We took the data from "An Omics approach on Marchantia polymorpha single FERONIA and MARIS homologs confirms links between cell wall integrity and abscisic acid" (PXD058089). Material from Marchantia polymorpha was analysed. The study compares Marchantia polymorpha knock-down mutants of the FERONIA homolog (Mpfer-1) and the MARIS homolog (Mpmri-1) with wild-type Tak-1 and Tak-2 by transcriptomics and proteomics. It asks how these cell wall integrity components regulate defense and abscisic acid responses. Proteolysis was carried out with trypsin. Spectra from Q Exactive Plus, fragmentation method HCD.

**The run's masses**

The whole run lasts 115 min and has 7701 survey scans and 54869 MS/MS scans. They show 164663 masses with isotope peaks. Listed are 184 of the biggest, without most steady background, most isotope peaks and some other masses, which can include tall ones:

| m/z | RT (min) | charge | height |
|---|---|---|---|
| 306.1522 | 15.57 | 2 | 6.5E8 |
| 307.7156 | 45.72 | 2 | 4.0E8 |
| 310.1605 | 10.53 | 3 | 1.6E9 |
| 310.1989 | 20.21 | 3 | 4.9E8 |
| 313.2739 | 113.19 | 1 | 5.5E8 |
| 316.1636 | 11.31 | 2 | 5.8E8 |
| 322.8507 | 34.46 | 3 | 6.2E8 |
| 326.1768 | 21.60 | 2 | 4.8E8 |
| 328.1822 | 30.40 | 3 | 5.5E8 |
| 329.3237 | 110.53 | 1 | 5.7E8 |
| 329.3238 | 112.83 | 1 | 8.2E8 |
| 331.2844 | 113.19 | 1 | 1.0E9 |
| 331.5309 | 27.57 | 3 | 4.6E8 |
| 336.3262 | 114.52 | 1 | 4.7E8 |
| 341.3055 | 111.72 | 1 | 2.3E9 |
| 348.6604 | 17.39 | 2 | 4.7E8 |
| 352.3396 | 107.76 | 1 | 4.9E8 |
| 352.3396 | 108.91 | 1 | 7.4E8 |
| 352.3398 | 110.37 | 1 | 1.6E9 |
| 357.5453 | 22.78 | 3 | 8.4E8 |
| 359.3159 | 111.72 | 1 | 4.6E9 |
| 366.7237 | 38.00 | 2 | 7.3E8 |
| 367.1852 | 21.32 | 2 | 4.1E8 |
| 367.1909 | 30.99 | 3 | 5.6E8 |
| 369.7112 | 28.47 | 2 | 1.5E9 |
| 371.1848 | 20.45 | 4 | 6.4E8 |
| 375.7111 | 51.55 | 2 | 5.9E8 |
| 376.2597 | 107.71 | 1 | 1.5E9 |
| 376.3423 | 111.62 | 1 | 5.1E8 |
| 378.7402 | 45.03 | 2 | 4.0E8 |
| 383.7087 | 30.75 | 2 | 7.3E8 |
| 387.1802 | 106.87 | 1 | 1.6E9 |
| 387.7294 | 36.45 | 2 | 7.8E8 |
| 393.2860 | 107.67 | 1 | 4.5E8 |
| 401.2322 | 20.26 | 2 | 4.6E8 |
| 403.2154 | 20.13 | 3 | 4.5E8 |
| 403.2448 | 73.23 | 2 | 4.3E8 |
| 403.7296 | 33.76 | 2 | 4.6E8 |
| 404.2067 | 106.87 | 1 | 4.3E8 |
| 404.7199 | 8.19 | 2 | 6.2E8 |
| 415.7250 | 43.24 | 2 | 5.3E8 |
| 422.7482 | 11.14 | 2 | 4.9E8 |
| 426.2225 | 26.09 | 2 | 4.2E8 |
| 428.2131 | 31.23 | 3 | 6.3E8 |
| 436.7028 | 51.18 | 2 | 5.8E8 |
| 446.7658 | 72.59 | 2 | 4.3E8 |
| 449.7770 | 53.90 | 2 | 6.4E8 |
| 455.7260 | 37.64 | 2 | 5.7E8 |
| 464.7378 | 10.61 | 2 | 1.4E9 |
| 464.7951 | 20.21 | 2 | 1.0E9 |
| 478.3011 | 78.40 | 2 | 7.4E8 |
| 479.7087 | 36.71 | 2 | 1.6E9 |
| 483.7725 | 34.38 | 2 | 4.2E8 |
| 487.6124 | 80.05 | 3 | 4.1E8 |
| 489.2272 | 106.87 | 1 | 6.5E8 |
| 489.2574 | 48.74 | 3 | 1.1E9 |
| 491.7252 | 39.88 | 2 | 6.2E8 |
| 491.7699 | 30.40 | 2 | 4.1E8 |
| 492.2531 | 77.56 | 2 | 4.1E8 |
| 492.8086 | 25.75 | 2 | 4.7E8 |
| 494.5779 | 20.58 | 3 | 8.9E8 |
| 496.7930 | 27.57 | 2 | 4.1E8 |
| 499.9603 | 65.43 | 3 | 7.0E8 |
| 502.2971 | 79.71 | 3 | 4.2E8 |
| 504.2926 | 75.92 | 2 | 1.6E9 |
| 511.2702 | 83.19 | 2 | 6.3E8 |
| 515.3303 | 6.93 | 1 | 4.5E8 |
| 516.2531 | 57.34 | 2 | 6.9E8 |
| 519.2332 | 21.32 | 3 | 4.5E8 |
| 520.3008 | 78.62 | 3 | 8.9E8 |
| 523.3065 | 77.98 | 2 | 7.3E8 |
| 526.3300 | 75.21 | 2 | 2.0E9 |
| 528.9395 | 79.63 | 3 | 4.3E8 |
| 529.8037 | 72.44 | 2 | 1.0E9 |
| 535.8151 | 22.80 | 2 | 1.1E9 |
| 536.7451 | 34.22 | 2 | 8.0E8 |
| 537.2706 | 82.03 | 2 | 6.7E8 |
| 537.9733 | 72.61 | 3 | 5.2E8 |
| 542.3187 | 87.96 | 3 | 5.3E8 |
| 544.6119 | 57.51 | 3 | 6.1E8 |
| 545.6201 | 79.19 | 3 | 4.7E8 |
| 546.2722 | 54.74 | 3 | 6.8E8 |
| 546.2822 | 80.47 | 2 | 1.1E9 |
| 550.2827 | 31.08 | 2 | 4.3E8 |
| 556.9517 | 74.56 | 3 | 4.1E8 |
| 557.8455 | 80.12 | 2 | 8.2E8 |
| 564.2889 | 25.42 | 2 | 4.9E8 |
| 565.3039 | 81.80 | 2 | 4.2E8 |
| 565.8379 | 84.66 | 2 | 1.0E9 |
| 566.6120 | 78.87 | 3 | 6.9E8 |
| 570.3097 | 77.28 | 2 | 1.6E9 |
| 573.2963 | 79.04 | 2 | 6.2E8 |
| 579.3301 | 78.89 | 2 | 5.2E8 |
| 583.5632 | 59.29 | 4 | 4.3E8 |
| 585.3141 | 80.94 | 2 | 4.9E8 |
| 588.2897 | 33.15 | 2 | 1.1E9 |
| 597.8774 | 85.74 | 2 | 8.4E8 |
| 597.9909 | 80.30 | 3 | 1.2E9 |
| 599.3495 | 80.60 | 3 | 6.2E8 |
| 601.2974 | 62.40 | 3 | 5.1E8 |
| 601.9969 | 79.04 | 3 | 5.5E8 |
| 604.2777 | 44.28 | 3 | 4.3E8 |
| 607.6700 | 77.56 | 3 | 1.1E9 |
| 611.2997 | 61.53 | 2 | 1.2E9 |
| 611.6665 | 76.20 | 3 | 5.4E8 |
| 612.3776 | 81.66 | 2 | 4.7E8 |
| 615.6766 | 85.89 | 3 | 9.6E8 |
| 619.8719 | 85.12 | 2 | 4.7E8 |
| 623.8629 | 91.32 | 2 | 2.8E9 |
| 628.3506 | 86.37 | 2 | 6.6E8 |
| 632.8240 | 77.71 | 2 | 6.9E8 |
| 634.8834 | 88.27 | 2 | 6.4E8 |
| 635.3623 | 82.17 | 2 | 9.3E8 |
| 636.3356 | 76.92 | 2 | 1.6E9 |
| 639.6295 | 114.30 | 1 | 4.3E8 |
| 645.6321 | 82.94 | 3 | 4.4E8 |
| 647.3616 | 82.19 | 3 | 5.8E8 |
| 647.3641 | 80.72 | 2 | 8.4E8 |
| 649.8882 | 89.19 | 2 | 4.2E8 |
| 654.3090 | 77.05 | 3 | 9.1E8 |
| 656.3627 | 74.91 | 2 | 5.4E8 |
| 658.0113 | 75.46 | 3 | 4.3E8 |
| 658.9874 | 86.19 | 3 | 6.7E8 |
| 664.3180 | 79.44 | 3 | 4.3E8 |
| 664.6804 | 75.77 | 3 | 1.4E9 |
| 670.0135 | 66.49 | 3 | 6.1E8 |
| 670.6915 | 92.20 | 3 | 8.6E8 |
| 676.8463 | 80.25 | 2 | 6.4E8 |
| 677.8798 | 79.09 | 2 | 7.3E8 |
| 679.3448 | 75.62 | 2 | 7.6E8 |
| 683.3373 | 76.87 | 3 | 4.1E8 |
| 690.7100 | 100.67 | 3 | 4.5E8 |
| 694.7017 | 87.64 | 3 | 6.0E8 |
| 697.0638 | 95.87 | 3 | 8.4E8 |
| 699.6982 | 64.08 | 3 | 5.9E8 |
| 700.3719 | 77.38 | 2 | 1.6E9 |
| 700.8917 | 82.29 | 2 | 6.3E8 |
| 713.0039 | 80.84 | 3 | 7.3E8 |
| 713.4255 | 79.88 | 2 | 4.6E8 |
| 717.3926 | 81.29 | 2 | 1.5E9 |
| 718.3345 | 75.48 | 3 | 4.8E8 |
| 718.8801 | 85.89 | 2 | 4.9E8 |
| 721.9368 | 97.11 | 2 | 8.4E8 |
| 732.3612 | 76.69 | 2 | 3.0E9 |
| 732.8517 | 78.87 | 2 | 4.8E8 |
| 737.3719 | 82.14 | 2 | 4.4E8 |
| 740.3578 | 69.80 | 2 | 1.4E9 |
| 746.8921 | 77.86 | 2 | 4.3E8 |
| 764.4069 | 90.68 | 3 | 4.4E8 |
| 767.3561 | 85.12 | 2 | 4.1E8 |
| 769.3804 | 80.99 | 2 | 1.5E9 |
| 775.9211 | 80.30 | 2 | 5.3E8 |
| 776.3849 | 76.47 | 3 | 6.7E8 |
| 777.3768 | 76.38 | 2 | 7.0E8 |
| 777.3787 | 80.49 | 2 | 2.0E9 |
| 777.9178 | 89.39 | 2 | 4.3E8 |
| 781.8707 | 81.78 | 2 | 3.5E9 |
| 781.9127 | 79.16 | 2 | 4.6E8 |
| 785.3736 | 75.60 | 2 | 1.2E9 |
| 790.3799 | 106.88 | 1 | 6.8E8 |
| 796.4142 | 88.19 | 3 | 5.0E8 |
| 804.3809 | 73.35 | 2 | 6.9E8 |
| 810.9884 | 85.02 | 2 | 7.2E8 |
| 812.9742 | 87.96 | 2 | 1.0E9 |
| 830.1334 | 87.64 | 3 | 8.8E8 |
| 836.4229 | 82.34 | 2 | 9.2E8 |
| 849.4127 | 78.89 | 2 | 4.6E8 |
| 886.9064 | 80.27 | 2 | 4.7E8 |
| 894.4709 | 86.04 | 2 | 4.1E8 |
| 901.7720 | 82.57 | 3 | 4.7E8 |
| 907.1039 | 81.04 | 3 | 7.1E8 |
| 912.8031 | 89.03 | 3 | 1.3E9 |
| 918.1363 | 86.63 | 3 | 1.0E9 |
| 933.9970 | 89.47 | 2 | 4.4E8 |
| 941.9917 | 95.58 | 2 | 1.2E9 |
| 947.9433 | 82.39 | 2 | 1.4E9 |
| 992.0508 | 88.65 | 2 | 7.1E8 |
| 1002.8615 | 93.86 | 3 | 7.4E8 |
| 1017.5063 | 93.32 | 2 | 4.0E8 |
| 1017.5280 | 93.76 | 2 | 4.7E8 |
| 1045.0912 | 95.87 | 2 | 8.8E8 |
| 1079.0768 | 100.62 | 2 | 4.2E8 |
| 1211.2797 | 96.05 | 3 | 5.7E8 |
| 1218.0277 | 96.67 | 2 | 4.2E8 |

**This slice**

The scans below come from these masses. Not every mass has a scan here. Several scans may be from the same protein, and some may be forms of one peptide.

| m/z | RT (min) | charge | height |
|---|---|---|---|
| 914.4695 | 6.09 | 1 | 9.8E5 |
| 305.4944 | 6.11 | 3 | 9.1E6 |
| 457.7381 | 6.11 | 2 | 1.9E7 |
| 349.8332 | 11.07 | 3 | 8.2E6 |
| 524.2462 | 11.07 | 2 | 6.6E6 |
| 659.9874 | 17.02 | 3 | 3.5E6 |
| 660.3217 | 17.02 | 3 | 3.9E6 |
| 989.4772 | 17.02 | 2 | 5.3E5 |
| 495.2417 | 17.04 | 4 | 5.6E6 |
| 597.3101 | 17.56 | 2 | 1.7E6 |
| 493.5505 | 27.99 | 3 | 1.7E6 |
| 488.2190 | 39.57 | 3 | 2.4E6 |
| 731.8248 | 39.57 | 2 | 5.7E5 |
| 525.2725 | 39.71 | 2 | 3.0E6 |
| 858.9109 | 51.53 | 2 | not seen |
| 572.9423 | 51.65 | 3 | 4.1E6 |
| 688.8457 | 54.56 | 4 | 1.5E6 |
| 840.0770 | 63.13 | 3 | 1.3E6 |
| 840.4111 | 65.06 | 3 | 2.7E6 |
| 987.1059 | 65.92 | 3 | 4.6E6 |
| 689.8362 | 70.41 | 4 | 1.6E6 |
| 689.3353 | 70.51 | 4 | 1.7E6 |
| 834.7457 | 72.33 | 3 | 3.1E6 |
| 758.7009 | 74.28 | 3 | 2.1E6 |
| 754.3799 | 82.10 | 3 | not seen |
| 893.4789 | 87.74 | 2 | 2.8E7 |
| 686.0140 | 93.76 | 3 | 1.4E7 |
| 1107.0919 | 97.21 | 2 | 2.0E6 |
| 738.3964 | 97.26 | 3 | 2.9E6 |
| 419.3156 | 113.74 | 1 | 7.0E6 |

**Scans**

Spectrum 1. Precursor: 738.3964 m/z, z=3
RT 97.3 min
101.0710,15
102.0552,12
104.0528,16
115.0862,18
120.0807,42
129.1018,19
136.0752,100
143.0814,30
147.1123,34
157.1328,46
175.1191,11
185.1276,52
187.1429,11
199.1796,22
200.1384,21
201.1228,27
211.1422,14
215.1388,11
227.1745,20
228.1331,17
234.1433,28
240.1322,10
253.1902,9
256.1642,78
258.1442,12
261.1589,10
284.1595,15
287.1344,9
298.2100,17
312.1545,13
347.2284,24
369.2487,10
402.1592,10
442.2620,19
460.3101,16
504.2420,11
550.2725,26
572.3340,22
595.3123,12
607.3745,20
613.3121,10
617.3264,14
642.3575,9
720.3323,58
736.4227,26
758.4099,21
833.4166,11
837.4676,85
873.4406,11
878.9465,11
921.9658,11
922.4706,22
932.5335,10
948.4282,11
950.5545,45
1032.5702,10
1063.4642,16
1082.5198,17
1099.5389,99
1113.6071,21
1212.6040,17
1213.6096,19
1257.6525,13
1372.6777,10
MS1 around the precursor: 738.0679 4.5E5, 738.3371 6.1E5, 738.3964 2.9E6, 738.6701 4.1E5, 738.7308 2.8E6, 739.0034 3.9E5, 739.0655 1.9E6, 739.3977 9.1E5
Ions assigned:
101.07 → imm Q
102.06 → imm E
120.08 → imm F
129.10 → y1-18
136.08 → imm Y
147.11 → y1
157.13 → a2
185.13 → b2
187.14 → IT-28 internal
199.18 → LI-28 internal
201.12 → IS internal
215.14 → IT internal
227.17 → LI internal
234.14 → y2
240.13 → ISG-18 internal
258.14 → ISG internal
261.16 → FL internal
287.13 → TGQ internal
298.21 → b3
347.23 → y3
402.16 → TGQD internal
442.26 → b5
460.31 → y4
607.37 → y5
736.42 → y6
837.47 → y7
932.53 → y8-18
950.55 → y8
1082.52 → b12-18
1113.61 → y9
1257.65 → y11
1372.68 → y12
Peptide: ALISGITGQDGSYLTEFLLSK - firm, 99%

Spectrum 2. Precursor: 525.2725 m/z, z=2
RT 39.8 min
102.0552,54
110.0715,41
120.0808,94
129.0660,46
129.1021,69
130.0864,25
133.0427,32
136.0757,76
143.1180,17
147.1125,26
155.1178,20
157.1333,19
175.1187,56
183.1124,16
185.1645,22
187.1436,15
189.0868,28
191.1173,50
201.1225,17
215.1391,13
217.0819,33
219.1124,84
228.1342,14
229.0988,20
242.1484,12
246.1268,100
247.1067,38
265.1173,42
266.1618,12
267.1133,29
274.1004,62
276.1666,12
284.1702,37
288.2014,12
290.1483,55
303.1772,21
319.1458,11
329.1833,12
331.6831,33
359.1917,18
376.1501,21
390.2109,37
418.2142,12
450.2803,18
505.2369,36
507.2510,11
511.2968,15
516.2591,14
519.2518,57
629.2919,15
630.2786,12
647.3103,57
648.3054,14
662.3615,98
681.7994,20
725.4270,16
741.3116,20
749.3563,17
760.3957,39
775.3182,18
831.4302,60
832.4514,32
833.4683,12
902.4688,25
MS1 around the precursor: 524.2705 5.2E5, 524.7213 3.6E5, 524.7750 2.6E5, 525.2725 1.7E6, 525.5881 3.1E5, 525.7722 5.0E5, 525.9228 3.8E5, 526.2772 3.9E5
Ions assigned:
102.06 → imm E
120.08 → imm F
175.12 → y1
191.12 → a2
219.11 → b2
290.15 → b3
303.18 → y3
329.18 → LQS internal
519.25 → y5
630.28 → y6-17
647.31 → y6
760.40 → y7
831.43 → y8
902.47 → y9
Peptide: FAALQSEAGR - firm, 99%

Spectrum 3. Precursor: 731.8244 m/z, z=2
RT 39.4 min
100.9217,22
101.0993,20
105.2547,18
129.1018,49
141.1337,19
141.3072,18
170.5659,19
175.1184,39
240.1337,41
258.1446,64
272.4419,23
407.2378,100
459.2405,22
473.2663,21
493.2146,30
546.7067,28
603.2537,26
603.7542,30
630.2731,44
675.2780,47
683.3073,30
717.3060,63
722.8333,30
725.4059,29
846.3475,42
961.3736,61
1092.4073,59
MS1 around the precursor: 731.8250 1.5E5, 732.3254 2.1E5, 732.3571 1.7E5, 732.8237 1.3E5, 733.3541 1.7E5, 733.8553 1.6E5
Ions assigned:
175.12 → y1
240.13 → b3-18
258.14 → b3
493.21 → y4
546.71 → y9(2+)
603.25 → y10(2+)
603.75 → y10(2+) 13C
630.27 → y5
675.28 → y12(2+)
717.31 → y6
846.35 → y7
961.37 → y8
1092.41 → y9
Peptide: LGSLMDESHASC[Carbamidomethyl]R - firm, 99%

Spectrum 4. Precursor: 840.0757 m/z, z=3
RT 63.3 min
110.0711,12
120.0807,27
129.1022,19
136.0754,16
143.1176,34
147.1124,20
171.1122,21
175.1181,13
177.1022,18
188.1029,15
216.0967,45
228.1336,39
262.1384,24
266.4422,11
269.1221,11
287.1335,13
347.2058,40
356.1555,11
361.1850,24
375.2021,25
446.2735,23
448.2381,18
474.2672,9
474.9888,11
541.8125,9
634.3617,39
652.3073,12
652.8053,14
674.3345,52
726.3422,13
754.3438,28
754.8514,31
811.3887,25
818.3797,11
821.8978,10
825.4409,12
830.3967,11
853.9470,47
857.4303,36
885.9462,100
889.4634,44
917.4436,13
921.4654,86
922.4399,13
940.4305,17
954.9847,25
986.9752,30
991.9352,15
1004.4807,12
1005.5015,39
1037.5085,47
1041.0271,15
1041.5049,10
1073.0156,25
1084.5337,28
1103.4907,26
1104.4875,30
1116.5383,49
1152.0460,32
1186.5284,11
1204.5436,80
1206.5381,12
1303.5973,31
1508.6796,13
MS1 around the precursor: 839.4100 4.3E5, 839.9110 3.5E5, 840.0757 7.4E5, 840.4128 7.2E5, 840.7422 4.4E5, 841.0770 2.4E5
Ions assigned:
175.12 → y1
188.10 → a2
216.10 → b2
269.12 → b3-18
287.13 → b3
356.16 → b4-18
634.36 → y12(2+)
825.44 → y16-64(2+)
853.95 → y17-64(2+)
857.43 → y16(2+)
885.95 → y17(2+)
889.46 → y18-64(2+)
921.47 → y18(2+)
954.98 → y19-64(2+)
986.98 → y19(2+)
1005.50 → y20-64(2+)
1037.51 → y20(2+)
1041.03 → y21-64(2+)
1073.02 → y21(2+)
1116.54 → y22(2+)
1152.05 → y23(2+)
Peptide: NTASATMAGPSM[Oxidation]DGSNLIVGQARPR - good, 90%

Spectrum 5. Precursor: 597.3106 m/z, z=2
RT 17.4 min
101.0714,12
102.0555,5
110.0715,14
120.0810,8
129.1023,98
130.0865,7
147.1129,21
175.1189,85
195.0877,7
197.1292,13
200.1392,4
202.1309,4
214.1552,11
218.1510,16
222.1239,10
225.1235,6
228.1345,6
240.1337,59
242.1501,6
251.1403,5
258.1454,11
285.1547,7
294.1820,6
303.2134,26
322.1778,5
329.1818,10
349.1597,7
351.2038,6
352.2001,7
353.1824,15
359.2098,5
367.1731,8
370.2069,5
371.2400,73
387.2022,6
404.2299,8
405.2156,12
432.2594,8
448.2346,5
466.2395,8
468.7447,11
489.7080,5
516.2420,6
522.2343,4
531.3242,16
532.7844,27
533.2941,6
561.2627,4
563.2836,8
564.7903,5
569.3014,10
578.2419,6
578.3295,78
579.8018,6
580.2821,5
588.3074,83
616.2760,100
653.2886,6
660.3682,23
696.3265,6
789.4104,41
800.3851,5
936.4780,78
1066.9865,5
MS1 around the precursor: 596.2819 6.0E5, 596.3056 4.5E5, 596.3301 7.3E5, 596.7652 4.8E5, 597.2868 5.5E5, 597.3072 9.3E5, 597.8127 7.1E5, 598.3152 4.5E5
Ions assigned:
102.06 → a1
120.08 → imm F
175.12 → y1
240.13 → b2-18
258.15 → b2
303.21 → y2
322.18 → y5-17(2+)
387.20 → b3-18
405.22 → b3
432.26 → y3
468.74 → y7(2+)
516.24 → b4-18
531.32 → y4
532.78 → y8(2+)
588.31 → p-18(2+)
660.37 → y5
789.41 → y6
936.48 → y7
Peptide: EKFEEVEKR - firm, 99%

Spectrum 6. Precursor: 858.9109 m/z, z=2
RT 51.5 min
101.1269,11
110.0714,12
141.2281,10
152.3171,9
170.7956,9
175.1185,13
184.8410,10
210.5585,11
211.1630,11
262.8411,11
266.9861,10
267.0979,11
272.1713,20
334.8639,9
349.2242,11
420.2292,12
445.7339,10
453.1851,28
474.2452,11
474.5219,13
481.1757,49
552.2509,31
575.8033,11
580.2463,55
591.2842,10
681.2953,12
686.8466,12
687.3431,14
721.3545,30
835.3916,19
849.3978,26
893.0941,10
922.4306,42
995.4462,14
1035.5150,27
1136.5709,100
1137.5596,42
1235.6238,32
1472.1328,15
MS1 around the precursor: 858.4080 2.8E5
Ions assigned:
110.07 → imm H
175.12 → y1
481.18 → b5
552.25 → a6
580.25 → b6
681.30 → b7
686.85 → y12(2+)
687.34 → y12(2+) 13C
721.35 → y6
835.39 → y7
849.40 → p-18(2+)
922.43 → y8
995.45 → b10
1035.52 → y9
1136.57 → y10
1235.62 → y11
Peptide: GGNDHVTLSNPTNFSR selected as M+1 - firm, 99%

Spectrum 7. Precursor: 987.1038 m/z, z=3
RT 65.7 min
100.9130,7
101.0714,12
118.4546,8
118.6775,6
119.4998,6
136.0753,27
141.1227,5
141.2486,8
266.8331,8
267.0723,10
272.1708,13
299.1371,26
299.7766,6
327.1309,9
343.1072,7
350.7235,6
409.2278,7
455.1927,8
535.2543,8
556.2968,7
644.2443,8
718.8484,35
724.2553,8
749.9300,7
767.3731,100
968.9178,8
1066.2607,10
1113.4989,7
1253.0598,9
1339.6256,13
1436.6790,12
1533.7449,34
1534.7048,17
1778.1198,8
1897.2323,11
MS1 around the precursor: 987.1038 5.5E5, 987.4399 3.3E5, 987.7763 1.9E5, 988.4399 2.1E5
Ions assigned:
101.07 → imm Q
136.08 → imm Y
272.17 → y2
299.14 → a2
327.13 → b2
409.23 → y3
455.19 → b3
556.30 → y4
718.85 → y12(2+)
767.37 → y13(2+)
1339.63 → y11
1436.68 → y12
1533.74 → y13
Peptide: YYQAGSSEM[Oxidation]YGATPPPQDENTVFHPR selected as M+1 - good, 90%

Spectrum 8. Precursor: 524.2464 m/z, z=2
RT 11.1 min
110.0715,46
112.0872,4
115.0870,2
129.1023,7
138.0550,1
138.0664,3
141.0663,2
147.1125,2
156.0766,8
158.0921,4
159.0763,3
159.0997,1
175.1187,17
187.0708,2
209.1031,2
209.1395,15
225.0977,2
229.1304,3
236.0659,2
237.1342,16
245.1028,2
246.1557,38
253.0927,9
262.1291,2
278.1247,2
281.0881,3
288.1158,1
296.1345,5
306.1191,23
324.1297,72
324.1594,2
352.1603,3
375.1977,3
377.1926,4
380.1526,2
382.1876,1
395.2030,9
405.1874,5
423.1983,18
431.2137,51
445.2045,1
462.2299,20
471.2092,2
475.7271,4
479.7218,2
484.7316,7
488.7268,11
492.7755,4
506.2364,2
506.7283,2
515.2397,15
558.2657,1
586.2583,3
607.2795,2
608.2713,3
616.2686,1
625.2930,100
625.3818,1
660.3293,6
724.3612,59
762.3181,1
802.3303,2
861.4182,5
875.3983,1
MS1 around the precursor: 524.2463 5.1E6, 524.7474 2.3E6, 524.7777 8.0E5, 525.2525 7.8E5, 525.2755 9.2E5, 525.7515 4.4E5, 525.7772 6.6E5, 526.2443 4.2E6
Ions assigned:
110.07 → imm H
112.09 → imm R-17
158.09 → y1-17
159.08 → a2
175.12 → y1
187.07 → b2
209.14 → HV-28 internal
225.10 → DH-28 internal
229.13 → y2-17
237.13 → HV internal
246.16 → y2
253.09 → DH internal
288.12 → SEA internal
296.13 → a3
306.12 → b3-18
324.13 → b3
352.16 → DHV internal
375.20 → y3
395.20 → a4
405.19 → b4-18
423.20 → b4
431.21 → y7(2+)
445.20 → y4-17
462.23 → y4
479.72 → y8-18(2+)
488.73 → y8(2+)
515.24 → p-18(2+)
558.27 → a5
586.26 → b5
607.28 → y5-18
608.27 → y5-17
625.29 → y5
724.36 → y6
802.33 → b7
861.42 → y7
Peptide: ADHVYSEAR - firm, 99%

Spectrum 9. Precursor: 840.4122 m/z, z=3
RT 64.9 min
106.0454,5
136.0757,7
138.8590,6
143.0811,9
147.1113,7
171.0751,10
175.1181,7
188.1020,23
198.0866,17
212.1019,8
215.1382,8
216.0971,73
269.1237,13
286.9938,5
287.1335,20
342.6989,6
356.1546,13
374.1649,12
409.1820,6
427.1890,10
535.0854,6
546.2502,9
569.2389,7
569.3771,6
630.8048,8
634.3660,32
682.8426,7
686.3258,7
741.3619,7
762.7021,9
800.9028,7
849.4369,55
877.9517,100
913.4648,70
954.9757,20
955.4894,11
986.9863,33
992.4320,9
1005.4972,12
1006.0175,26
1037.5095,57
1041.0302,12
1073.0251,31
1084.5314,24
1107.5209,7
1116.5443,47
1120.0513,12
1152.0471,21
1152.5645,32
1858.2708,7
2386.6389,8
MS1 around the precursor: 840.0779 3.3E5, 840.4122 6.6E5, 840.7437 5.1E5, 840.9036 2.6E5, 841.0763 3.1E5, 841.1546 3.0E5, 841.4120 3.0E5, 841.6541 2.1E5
Ions assigned:
175.12 → y1
188.10 → a2
198.09 → b2-18
216.10 → b2
269.12 → b3-18
287.13 → b3
342.70 → y6(2+)
356.15 → b4-18
374.16 → b4
427.19 → b5-18
546.25 → b6
634.37 → y12(2+)
800.90 → y15(2+)
849.44 → y16(2+)
877.95 → y17(2+)
913.46 → y18(2+)
986.99 → y19(2+)
1037.51 → y20(2+)
1041.03 → y21-64(2+)
1073.03 → y21(2+)
1116.54 → y22(2+)
1152.05 → y23(2+)
Peptide: NTASATM[Oxidation]AGPSMDGSNLIVGQARPR selected as M+1 - firm, 99%

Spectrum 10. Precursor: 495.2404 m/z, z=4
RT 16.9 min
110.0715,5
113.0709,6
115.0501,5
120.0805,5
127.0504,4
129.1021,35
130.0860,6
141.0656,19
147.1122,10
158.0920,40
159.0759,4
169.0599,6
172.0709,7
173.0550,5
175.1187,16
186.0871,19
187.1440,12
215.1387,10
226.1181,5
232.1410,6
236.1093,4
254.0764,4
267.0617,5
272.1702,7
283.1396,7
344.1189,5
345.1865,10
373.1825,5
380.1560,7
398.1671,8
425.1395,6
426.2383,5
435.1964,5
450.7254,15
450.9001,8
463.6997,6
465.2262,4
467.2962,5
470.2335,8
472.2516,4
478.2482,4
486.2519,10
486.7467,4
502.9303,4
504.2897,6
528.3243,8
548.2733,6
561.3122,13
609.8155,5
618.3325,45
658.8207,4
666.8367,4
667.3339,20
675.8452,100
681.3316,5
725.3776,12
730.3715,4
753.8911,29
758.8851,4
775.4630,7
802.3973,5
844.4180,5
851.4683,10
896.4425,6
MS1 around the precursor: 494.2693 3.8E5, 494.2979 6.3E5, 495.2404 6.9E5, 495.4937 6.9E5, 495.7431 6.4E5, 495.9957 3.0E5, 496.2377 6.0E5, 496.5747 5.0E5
Ions assigned:
158.09 → a2
169.06 → b2-17
172.07 → GN internal
173.06 → DG internal
175.12 → y1
186.09 → b2
272.17 → y2
344.12 → DNN internal
426.24 → y7(2+)
450.90 → y11(3+)
502.93 → y13(3+)
504.29 → y8(2+)
528.32 → y4
561.31 → y9(2+)
609.82 → y10-17(2+)
618.33 → y10(2+)
666.84 → y11-18(2+)
667.33 → y11-17(2+)
675.85 → y11(2+)
725.38 → y12(2+)
753.89 → y13(2+)
802.40 → y14-17(2+)
851.47 → y7
Peptide: NADGNGVDNNRPPEQKPR - firm, 99%

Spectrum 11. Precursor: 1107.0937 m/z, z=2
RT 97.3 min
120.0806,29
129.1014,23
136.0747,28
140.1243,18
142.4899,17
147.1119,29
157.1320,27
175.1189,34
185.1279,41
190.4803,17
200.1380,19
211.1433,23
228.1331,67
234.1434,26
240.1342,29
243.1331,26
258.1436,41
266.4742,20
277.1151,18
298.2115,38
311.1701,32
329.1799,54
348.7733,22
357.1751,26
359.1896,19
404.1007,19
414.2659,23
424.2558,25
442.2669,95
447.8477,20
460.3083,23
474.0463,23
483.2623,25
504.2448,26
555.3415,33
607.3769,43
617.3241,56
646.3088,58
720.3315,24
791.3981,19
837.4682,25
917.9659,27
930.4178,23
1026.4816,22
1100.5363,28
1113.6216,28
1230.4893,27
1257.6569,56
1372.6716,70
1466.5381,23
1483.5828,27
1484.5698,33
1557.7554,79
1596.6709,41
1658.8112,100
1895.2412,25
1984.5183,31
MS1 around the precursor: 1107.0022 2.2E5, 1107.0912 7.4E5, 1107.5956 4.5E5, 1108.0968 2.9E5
Same neutral mass as scan 1, in a different charge state and at about the same time. Shared peaks include that scan's y1, y2, y4, y5, y7, y9, y11 and y12.
Ions assigned:
120.08 → imm F
129.10 → y1-18
136.07 → imm Y
147.11 → y1
157.13 → a2
185.13 → b2
234.14 → y2
240.13 → ISG-18 internal
258.14 → ISG internal
298.21 → b3
329.18 → GITG internal
359.19 → SGIT internal
414.27 → a5
424.26 → b5-18
442.27 → b5
460.31 → y4
555.34 → b6
607.38 → y5
837.47 → y7
1100.54 → b12
1113.62 → y9
1257.66 → y11
1372.67 → y12
1557.76 → y14
1658.81 → y15
Peptide: ALISGITGQDGSYLTEFLLSK - firm, 99%

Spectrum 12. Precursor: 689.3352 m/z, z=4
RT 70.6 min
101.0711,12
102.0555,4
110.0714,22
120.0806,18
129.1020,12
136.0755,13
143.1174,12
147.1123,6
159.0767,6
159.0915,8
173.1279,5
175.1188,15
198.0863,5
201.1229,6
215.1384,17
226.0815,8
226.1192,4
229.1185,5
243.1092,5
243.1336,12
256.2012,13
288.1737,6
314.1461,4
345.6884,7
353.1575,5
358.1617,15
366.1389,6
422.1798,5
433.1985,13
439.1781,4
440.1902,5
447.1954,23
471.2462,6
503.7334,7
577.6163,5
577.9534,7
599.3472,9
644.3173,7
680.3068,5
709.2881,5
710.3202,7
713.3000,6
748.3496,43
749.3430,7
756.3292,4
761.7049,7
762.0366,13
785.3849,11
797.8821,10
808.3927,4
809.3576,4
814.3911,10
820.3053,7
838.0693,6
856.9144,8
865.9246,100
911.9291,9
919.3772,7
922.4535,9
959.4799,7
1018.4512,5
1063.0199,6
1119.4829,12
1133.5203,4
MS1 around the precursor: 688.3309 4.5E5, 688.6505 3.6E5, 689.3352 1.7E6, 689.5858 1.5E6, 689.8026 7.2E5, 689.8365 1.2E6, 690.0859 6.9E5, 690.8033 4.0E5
Ions assigned:
101.07 → a1
110.07 → imm H
120.08 → imm F
159.08 → AS internal
175.12 → y1
215.14 → TL internal
226.08 → b2-17
243.11 → b2
288.17 → y4(2+)
314.15 → b3
345.69 → y5(2+)
353.16 → ASGH internal
447.20 → b10-18(2+)
503.73 → b11-18(2+)
577.62 → y15(3+)
577.95 → y15(3+) 13C
644.32 → y11-18(2+)
710.32 → y12(2+)
756.33 → b9-18
761.70 → y21(3+)
762.04 → y21(3+) 13C
785.38 → y22(3+)
808.39 → y14-18(2+)
814.39 → y23(3+)
838.07 → y24(3+)
856.91 → y15-18(2+)
865.92 → y15(2+)
922.45 → y16(2+)
1063.02 → y19(2+)
Peptide: QNASASASGHIPTLNVANTDDDRFPR - good, 90%

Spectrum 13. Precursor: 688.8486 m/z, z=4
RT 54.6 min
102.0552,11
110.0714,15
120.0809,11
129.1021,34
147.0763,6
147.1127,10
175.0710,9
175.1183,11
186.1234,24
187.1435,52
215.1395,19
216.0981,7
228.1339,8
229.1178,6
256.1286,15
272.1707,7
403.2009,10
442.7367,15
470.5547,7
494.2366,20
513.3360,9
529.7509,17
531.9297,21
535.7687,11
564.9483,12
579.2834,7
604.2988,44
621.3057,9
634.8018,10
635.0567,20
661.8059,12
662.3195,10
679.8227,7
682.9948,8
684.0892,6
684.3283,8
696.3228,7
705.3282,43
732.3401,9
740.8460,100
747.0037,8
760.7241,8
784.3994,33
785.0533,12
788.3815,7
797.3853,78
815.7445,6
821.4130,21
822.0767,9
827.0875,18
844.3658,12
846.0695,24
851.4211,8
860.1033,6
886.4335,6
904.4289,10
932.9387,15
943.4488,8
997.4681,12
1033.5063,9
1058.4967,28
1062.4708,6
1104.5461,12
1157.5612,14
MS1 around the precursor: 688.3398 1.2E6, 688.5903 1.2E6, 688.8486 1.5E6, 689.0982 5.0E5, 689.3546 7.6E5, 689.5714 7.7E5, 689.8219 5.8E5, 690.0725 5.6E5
Ions assigned: no ion series assigned
Peptide: no confident match

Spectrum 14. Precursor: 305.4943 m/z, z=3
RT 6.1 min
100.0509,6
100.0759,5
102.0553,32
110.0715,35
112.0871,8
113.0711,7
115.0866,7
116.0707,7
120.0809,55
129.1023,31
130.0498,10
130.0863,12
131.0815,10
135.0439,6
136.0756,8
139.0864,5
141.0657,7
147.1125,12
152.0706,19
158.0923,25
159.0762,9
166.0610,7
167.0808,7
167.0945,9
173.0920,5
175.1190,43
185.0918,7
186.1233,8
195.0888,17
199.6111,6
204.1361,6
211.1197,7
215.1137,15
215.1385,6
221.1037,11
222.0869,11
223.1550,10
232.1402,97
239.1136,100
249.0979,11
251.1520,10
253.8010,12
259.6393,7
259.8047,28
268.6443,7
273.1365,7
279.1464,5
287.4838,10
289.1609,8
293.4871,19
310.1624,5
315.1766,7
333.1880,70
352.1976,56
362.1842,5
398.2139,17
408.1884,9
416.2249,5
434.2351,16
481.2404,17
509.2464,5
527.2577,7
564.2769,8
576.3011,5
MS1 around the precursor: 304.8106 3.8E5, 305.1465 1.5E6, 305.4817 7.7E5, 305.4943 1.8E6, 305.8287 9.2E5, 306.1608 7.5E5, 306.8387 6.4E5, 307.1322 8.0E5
Ions assigned:
102.06 → imm E
110.07 → imm H
112.09 → imm R-17
131.08 → TG-28 internal
141.07 → TG-18 internal
158.09 → y1-17
159.08 → TG internal
175.12 → y1
211.12 → a2
215.11 → y2-17
221.10 → b2-18
223.16 → HI-28 internal
232.14 → y2
239.11 → b2
251.15 → HI internal
273.14 → y5-18(2+)
315.18 → y3-18
333.19 → y3
352.20 → b3
416.22 → y4-18
434.24 → y4
481.24 → b4
564.28 → b5-18
Peptide: THIETTGR - firm, 99%

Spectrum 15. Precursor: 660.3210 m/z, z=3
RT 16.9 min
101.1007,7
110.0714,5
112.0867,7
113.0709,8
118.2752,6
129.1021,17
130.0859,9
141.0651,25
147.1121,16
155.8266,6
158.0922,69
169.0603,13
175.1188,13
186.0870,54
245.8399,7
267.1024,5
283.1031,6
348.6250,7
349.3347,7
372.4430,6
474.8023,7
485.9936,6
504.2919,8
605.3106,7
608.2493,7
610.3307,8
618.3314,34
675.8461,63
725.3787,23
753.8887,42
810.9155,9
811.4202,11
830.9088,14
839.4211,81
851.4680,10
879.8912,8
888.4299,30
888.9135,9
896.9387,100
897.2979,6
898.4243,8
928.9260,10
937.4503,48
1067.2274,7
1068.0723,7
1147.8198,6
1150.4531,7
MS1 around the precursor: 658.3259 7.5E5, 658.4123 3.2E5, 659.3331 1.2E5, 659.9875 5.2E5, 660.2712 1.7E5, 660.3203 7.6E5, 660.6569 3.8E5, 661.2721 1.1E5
Ions assigned:
112.09 → imm R-17
158.09 → a2
169.06 → b2-17
175.12 → y1
186.09 → b2
283.10 → b3-18
504.29 → y8(2+)
618.33 → y10(2+)
675.85 → y11(2+)
725.38 → y12(2+)
753.89 → y13(2+)
810.92 → y14(2+)
811.42 → y14(2+) 13C
830.91 → y15-17(2+)
839.42 → y15(2+)
851.47 → y7
888.43 → y16-17(2+)
896.94 → y16(2+)
Peptide: NADGNGVDNNRPPEQKPR selected as M+1 - firm, 99%

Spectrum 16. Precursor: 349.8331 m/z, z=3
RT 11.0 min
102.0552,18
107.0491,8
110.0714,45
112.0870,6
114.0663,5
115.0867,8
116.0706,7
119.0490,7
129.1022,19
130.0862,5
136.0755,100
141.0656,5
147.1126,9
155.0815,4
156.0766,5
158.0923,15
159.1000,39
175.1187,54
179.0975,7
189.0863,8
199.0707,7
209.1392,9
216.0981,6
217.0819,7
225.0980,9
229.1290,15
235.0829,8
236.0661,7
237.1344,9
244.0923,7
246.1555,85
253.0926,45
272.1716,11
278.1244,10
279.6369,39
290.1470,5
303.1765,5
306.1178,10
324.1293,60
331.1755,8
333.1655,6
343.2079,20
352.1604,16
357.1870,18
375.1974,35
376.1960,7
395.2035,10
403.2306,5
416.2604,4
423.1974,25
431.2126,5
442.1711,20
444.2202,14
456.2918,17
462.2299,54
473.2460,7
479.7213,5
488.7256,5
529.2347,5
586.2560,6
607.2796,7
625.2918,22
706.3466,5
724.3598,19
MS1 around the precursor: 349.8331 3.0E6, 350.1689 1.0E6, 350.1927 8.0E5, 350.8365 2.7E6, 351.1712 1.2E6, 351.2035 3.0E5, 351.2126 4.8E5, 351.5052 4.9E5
Same neutral mass as scan 8, at another charge and at about the same time. The peaks in common include that scan's y1, y2, y3, y4, y5, y6, y7(2+) and y8(2+).
Ions assigned:
102.06 → imm E
110.07 → imm H
112.09 → imm R-17
136.08 → imm Y
158.09 → y1-17
175.12 → y1
179.10 → y3-18(2+)
189.09 → SE-28 internal
199.07 → SE-18 internal
209.14 → HV-28 internal
217.08 → SE internal
225.10 → DH-28 internal
229.13 → y2-17
237.13 → HV internal
246.16 → y2
253.09 → DH internal
306.12 → b3-18
324.13 → b3
352.16 → DHV internal
357.19 → y3-18
375.20 → y3
395.20 → a4
423.20 → b4
431.21 → y7(2+)
444.22 → y4-18
462.23 → y4
479.72 → y8-18(2+)
488.73 → y8(2+)
586.26 → b5
607.28 → y5-18
625.29 → y5
706.35 → y6-18
724.36 → y6
Peptide: ADHVYSEAR - firm, 99%

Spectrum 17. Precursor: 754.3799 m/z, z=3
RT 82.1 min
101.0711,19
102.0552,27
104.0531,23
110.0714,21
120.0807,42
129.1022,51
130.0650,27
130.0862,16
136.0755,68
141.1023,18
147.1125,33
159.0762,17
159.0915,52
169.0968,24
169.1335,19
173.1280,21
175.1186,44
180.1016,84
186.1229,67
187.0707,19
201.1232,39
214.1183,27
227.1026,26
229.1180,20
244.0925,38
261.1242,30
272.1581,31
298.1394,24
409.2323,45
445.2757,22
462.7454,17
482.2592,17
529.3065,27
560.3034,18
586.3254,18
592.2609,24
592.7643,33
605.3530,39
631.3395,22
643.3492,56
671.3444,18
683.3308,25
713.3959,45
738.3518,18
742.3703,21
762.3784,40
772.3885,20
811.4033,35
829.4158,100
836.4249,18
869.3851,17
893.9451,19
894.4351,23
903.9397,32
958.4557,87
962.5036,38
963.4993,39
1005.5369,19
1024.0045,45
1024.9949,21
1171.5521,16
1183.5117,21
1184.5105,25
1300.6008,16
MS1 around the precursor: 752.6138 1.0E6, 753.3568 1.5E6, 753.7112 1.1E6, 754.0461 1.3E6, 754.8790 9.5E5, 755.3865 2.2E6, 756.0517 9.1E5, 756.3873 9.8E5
Ions assigned:
101.07 → imm Q
104.05 → imm M
110.07 → imm H
129.10 → y1-18
130.09 → y1-17
147.11 → y1
201.12 → y2-17
445.28 → y5
560.30 → y6
592.26 → b12(2+)
592.76 → b12(2+) 13C
631.34 → y7
738.35 → b8
762.38 → y8
869.39 → b9
962.50 → y10
963.50 → y10 13C
1183.51 → b12
1184.51 → b12 13C
Peptide: HIGTQSGGMDQAISLMADAGVAK selected as M+3 - good, 90%

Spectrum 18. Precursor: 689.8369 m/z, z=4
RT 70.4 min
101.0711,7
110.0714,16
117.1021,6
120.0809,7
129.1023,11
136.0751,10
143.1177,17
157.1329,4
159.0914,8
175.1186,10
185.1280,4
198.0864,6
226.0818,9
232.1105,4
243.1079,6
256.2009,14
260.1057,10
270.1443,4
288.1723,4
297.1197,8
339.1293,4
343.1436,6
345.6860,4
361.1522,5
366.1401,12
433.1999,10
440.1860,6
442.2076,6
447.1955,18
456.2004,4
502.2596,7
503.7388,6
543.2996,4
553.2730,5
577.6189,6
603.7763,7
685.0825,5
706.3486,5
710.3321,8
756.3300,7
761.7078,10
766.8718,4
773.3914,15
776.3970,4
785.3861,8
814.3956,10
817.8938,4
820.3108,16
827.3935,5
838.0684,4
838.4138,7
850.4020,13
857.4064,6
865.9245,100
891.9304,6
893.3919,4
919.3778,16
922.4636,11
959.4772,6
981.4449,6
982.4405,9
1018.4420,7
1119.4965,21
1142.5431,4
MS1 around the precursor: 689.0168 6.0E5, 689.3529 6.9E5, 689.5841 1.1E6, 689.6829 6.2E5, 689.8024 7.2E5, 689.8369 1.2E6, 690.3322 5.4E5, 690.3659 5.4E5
Ions assigned:
101.07 → a1
110.07 → imm H
120.08 → imm F
175.12 → y1
226.08 → b2-17
243.11 → b2
288.17 → y4(2+)
297.12 → b3-17
345.69 → y5(2+)
447.20 → b10-18(2+)
456.20 → b10(2+)
503.74 → b11-18(2+)
577.62 → y15(3+)
603.78 → y10(2+)
685.08 → p-17(4+)
710.33 → y12(2+)
756.33 → b9-18
761.71 → y21(3+)
766.87 → y13(2+)
785.39 → y22(3+)
814.40 → y23(3+)
838.07 → y24(3+)
857.41 → y15-17(2+)
865.92 → y15(2+)
893.39 → b10-18
922.46 → y16(2+)
Peptide: QNASASASGHIPTLNVANTDDDRFPR selected as M+2 - good, 90%

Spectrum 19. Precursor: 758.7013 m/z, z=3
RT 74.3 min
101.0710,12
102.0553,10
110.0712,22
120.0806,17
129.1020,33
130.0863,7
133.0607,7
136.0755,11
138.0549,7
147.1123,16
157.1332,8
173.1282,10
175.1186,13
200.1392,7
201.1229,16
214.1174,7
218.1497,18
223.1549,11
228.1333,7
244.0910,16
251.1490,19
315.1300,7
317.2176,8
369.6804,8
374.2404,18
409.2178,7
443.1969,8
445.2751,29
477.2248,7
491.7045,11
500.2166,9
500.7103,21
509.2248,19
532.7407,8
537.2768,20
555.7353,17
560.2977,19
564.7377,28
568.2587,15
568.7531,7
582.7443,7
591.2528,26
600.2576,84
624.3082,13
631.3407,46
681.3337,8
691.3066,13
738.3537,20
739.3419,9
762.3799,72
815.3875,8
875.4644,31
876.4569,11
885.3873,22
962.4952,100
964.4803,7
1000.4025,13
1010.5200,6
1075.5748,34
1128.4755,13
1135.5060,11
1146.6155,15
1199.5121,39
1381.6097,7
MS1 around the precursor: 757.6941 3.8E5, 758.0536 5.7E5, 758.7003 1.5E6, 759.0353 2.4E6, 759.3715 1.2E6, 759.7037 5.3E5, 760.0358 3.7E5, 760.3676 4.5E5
Ions assigned:
101.07 → imm Q
110.07 → imm H
129.10 → y1-18
130.09 → y1-17
147.11 → y1
200.14 → y2-18
201.12 → y2-17
218.15 → y2
223.15 → a2
228.13 → AGV internal
244.09 → DQ internal
251.15 → b2
315.13 → DQA internal
317.22 → y3
369.68 → b8(2+)
374.24 → y4
409.22 → b4
443.20 → b9(2+)
445.28 → y5
491.70 → b10-18(2+)
500.71 → b10(2+)
537.28 → b5
555.74 → b11-18(2+)
560.30 → y6
564.74 → b11(2+)
591.25 → b12-18(2+)
600.26 → b12(2+)
624.31 → b6
631.34 → y7
681.33 → b7
691.31 → b14-18(2+)
738.35 → b8
762.38 → y8
875.46 → y9
885.39 → b9
962.50 → y10
1000.40 → b10
1075.57 → y11
1128.48 → b11
1135.51 → b12-64
1146.62 → y12
1199.51 → b12
1381.61 → b14-18
Peptide: HIGTQSGGM[Oxidation]DQAISLMADAGVAK - firm, 99%

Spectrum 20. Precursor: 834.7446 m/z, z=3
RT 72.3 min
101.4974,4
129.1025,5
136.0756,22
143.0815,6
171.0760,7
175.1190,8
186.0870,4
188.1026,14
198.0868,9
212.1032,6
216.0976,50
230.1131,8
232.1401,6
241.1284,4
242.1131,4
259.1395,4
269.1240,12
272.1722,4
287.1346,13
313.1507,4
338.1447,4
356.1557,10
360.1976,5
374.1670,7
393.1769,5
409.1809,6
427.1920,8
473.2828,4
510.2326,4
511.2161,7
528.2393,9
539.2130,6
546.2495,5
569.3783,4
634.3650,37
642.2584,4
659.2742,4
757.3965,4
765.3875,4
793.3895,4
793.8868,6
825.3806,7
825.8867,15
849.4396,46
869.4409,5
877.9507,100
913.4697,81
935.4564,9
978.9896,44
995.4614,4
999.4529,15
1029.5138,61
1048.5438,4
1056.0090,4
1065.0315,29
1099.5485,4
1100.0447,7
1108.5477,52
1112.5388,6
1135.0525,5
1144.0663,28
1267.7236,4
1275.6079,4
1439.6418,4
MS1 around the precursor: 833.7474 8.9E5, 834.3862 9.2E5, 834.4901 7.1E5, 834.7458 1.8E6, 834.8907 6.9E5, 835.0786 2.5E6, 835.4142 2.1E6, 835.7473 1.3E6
Against scan 4, the neutral mass is about 15.99 Da lighter. Recurring here: scan 4's b2, b3, y1 and y12(2+). Shifted by that mass, divided by the ion's charge: that scan's y16(2+) to 849.44, y17(2+) to 877.95, y18(2+) to 913.47, y19(2+) to 978.99, y20(2+) to 1029.51.
Ions assigned:
175.12 → y1
186.09 → GQ internal
188.10 → a2
198.09 → b2-18
212.10 → ASA-18 internal
216.10 → b2
230.11 → ASA internal
242.11 → GPS internal
259.14 → a3
269.12 → b3-18
272.17 → y2
287.13 → b3
313.15 → AGPS internal
356.16 → b4-18
374.17 → b4
427.19 → b5-18
528.24 → b6-18
546.25 → b6
634.37 → y12(2+)
659.27 → b7-18
757.40 → y14(2+)
849.44 → y16(2+)
869.44 → y17-17(2+)
877.95 → y17(2+)
913.47 → y18(2+)
978.99 → y19(2+)
1029.51 → y20(2+)
1065.03 → y21(2+)
1099.55 → y22-18(2+)
1100.04 → y22-17(2+)
1108.55 → y22(2+)
1135.05 → y23-18(2+)
1144.07 → y23(2+)
1267.72 → y12
Peptide: NTASATMAGPSMDGSNLIVGQARPR - firm, 99%

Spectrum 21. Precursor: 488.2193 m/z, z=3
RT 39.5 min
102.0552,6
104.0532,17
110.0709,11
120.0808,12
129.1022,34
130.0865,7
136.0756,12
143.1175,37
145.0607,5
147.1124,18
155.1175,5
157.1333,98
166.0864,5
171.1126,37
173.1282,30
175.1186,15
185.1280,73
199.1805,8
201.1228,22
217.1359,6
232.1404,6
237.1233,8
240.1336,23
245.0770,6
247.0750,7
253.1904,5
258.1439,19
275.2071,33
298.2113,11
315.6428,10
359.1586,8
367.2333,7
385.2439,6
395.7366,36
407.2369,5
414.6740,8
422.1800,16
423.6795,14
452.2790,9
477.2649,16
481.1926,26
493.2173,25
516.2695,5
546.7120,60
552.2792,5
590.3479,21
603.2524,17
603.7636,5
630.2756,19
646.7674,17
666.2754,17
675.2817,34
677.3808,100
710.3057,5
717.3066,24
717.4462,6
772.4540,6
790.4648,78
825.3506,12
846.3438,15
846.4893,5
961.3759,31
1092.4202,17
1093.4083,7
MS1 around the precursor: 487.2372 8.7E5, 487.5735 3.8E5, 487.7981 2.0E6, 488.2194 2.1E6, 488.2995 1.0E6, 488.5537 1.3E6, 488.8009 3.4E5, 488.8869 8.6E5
The same neutral mass as scan 3, at another charge and at about the same time. Shared peaks include that scan's y5, y6, y7, y8, y9, y9(2+), y10(2+) and y12(2+).
Ions assigned:
102.06 → imm E
104.05 → imm M
110.07 → imm H
143.12 → a2
145.06 → GS internal
171.11 → b2
173.13 → SL-28 internal
175.12 → y1
201.12 → SL internal
240.13 → b3-18
245.08 → DE internal
247.08 → MD internal
258.14 → b3
315.64 → y5(2+)
359.16 → y6(2+)
414.67 → y7-18(2+)
422.18 → y3
423.68 → y7(2+)
481.19 → y8(2+)
493.22 → y4
546.71 → y9(2+)
603.25 → y10(2+)
630.28 → y5
646.77 → y11(2+)
666.28 → y12-18(2+)
675.28 → y12(2+)
717.31 → y6
846.34 → y7
961.38 → y8
1092.42 → y9
Peptide: LGSLMDESHASC[Carbamidomethyl]R - firm, 99%
Apparently also in the isolation window: ALISLSDKK [z=2] - y1 147.11, b2 185.13, y2 275.21, b3 298.21, b4 385.24, y4 477.26, y5 590.35, y6 677.38, y7 790.46

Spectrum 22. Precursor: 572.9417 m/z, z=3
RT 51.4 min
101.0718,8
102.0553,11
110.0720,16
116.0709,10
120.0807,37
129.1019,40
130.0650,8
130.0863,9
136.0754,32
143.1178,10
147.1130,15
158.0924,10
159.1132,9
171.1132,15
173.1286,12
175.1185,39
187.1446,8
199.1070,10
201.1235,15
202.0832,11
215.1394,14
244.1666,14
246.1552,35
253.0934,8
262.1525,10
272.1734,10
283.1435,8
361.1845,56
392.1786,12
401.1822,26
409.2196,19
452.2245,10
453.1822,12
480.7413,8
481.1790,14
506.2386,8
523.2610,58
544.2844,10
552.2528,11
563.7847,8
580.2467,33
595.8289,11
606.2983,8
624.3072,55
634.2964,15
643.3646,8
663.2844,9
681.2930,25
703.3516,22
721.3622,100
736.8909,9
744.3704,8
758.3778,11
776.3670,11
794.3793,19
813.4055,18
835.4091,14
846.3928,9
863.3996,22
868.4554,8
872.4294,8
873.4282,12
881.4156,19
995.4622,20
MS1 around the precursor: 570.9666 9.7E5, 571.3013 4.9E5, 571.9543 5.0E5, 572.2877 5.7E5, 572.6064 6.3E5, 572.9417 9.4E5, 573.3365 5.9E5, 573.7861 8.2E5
Ions assigned:
110.07 → imm H
120.08 → imm F
158.09 → y1-17
171.11 → PT-28 internal
173.13 → VT-28 internal
175.12 → y1
187.14 → TL-28 internal
199.11 → PT internal
201.12 → VT internal
202.08 → SN internal
215.14 → TL internal
253.09 → DH internal
262.15 → y2
361.18 → y6(2+)
409.22 → y3
453.18 → a5
481.18 → b5
506.24 → y4-17
523.26 → y4
552.25 → a6
580.25 → b6
606.30 → y5-18
624.31 → y5
663.28 → b7-18
681.29 → b7
703.35 → y6-18
721.36 → y6
744.37 → y13(2+)
776.37 → b8-18
794.38 → b8
835.41 → y7
863.40 → b9-18
881.42 → b9
995.46 → b10
Peptide: GGNDHVTLSNPTNFSR selected as M+1 - firm, 99%

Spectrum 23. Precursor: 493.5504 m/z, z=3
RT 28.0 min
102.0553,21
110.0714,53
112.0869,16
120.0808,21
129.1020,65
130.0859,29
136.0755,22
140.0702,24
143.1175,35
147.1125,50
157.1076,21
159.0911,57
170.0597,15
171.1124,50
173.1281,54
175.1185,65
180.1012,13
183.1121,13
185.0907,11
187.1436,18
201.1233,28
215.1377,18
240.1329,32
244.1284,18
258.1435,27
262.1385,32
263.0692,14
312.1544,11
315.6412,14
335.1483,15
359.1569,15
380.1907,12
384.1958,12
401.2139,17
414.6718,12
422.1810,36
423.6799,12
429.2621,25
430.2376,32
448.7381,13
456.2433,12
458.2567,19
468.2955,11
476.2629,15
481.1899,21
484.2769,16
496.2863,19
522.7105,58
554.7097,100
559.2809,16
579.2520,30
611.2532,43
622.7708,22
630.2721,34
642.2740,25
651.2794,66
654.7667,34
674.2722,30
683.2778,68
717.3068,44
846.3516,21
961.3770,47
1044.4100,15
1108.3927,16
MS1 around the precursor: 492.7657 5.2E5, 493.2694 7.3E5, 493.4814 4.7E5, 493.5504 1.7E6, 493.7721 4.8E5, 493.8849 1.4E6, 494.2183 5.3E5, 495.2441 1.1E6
Compared with scan 21, this peptide measures about 15.99 Da heavier. Shared peaks include that scan's y5, y5(2+), y6, y6(2+), y7, y7(2+), y8 and y8(2+). Moved by the same mass, divided by the ion's charge: scan 21's y9(2+) to 554.71, y10(2+) to 611.25, y11(2+) to 654.77, y12(2+) to 683.28.
Ions assigned:
102.06 → imm E
110.07 → imm H
112.09 → imm R-17
143.12 → a2
157.11 → y1-18
171.11 → b2
173.13 → SL-28 internal
175.12 → y1
183.11 → SL-18 internal
201.12 → SL internal
240.13 → b3-18
258.14 → b3
263.07 → M[Oxidation]D internal
315.64 → y5(2+)
335.15 → y2
359.16 → y6(2+)
414.67 → y7-18(2+)
422.18 → y3
423.68 → y7(2+)
481.19 → y8(2+)
522.71 → y9-64(2+)
554.71 → y9(2+)
579.25 → y10-64(2+)
611.25 → y10(2+)
622.77 → y11-64(2+)
630.27 → y5
651.28 → y12-64(2+)
654.77 → y11(2+)
674.27 → y12-18(2+)
683.28 → y12(2+)
717.31 → y6
846.35 → y7
961.38 → y8
1044.41 → y9-64
Peptide: LGSLM[Oxidation]DESHASC[Carbamidomethyl]R - firm, 99%

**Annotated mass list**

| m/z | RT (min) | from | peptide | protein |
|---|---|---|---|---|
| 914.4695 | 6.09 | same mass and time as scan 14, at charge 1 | THIETTGR | GDP-mannose 4,6-dehydratase (A0A176VTR6) |
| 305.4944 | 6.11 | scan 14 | THIETTGR | GDP-mannose 4,6-dehydratase (A0A176VTR6) |
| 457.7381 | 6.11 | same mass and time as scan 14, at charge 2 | THIETTGR | GDP-mannose 4,6-dehydratase (A0A176VTR6) |
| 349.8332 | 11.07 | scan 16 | ADHVYSEAR | Galactokinase (A0A176VDW8) |
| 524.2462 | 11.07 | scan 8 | ADHVYSEAR | Galactokinase (A0A176VDW8) |
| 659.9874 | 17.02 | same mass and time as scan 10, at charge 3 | NADGNGVDNNRPPEQKPR | CTLH domain-containing protein (A0A176WRY7) |
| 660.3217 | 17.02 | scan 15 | NADGNGVDNNRPPEQKPR selected as M+1 | CTLH domain-containing protein (A0A176WRY7) |
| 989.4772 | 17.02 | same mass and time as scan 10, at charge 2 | NADGNGVDNNRPPEQKPR | CTLH domain-containing protein (A0A176WRY7) |
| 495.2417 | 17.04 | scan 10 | NADGNGVDNNRPPEQKPR | CTLH domain-containing protein (A0A176WRY7) |
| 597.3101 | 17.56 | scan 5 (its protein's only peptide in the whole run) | EKFEEVEKR | VPS37 C-terminal domain-containing protein (A0A176VG58) (rests on one peptide) |
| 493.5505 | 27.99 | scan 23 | LGSLM[Oxidation]DESHASC[Carbamidomethyl]R | Galactokinase (A0A176VDW8) |
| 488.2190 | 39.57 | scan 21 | LGSLMDESHASC[Carbamidomethyl]R | Galactokinase (A0A176VDW8) |
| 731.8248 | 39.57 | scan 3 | LGSLMDESHASC[Carbamidomethyl]R | Galactokinase (A0A176VDW8) |
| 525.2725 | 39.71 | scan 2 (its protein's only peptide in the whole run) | FAALQSEAGR | Thiol-disulfide oxidoreductase DCC (A0A176VXX5) (rests on one peptide) |
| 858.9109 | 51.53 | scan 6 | GGNDHVTLSNPTNFSR selected as M+1 | CTLH domain-containing protein (A0A176WRY7) |
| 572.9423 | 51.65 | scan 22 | GGNDHVTLSNPTNFSR selected as M+1 | CTLH domain-containing protein (A0A176WRY7) |
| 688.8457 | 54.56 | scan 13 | unlabelled | - |
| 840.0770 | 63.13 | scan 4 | NTASATMAGPSM[Oxidation]DGSNLIVGQARPR | CTLH domain-containing protein (A0A176WRY7) |
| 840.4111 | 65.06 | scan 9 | NTASATM[Oxidation]AGPSMDGSNLIVGQARPR selected as M+1 | CTLH domain-containing protein (A0A176WRY7) |
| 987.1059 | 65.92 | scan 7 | YYQAGSSEM[Oxidation]YGATPPPQDENTVFHPR selected as M+1 | GDP-mannose 4,6-dehydratase (A0A176VTR6) |
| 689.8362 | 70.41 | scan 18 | QNASASASGHIPTLNVANTDDDRFPR selected as M+2 | Galactokinase (A0A176VDW8) |
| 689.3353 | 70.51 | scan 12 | QNASASASGHIPTLNVANTDDDRFPR | Galactokinase (A0A176VDW8) |
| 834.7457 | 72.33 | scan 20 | NTASATMAGPSMDGSNLIVGQARPR | CTLH domain-containing protein (A0A176WRY7) |
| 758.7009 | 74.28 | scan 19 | HIGTQSGGM[Oxidation]DQAISLMADAGVAK | Galactokinase (A0A176VDW8) |
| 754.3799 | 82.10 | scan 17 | HIGTQSGGMDQAISLMADAGVAK selected as M+3 | Galactokinase (A0A176VDW8) |
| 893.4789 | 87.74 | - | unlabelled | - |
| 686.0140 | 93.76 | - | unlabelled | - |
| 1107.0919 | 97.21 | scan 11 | ALISGITGQDGSYLTEFLLSK | GDP-mannose 4,6-dehydratase (A0A176VTR6) |
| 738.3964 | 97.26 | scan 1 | ALISGITGQDGSYLTEFLLSK | GDP-mannose 4,6-dehydratase (A0A176VTR6) |
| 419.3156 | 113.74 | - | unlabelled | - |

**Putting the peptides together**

- Scans 1, 7, 11 and 14: 3 peptides of GDP-mannose 4,6-dehydratase (AXG93_333s1160, A0A176VTR6). These scans cover residues 105-125, 219-226 and 230-255 of its 446 residues.
- Scans 3, 8, 12, 16, 17, 18, 19, 21 and 23: 4 peptides of Galactokinase (AXG93_2062s1390, A0A176VDW8). These scans cover residues 196-221, 318-340, 481-489 and 511-523 of its 612 residues.
- Scans 4, 6, 9, 10, 15, 20 and 22: 3 peptides of CTLH domain-containing protein (AXG93_392s1340, A0A176WRY7). These scans cover residues 728-752 and 755-788 of its 1184 residues.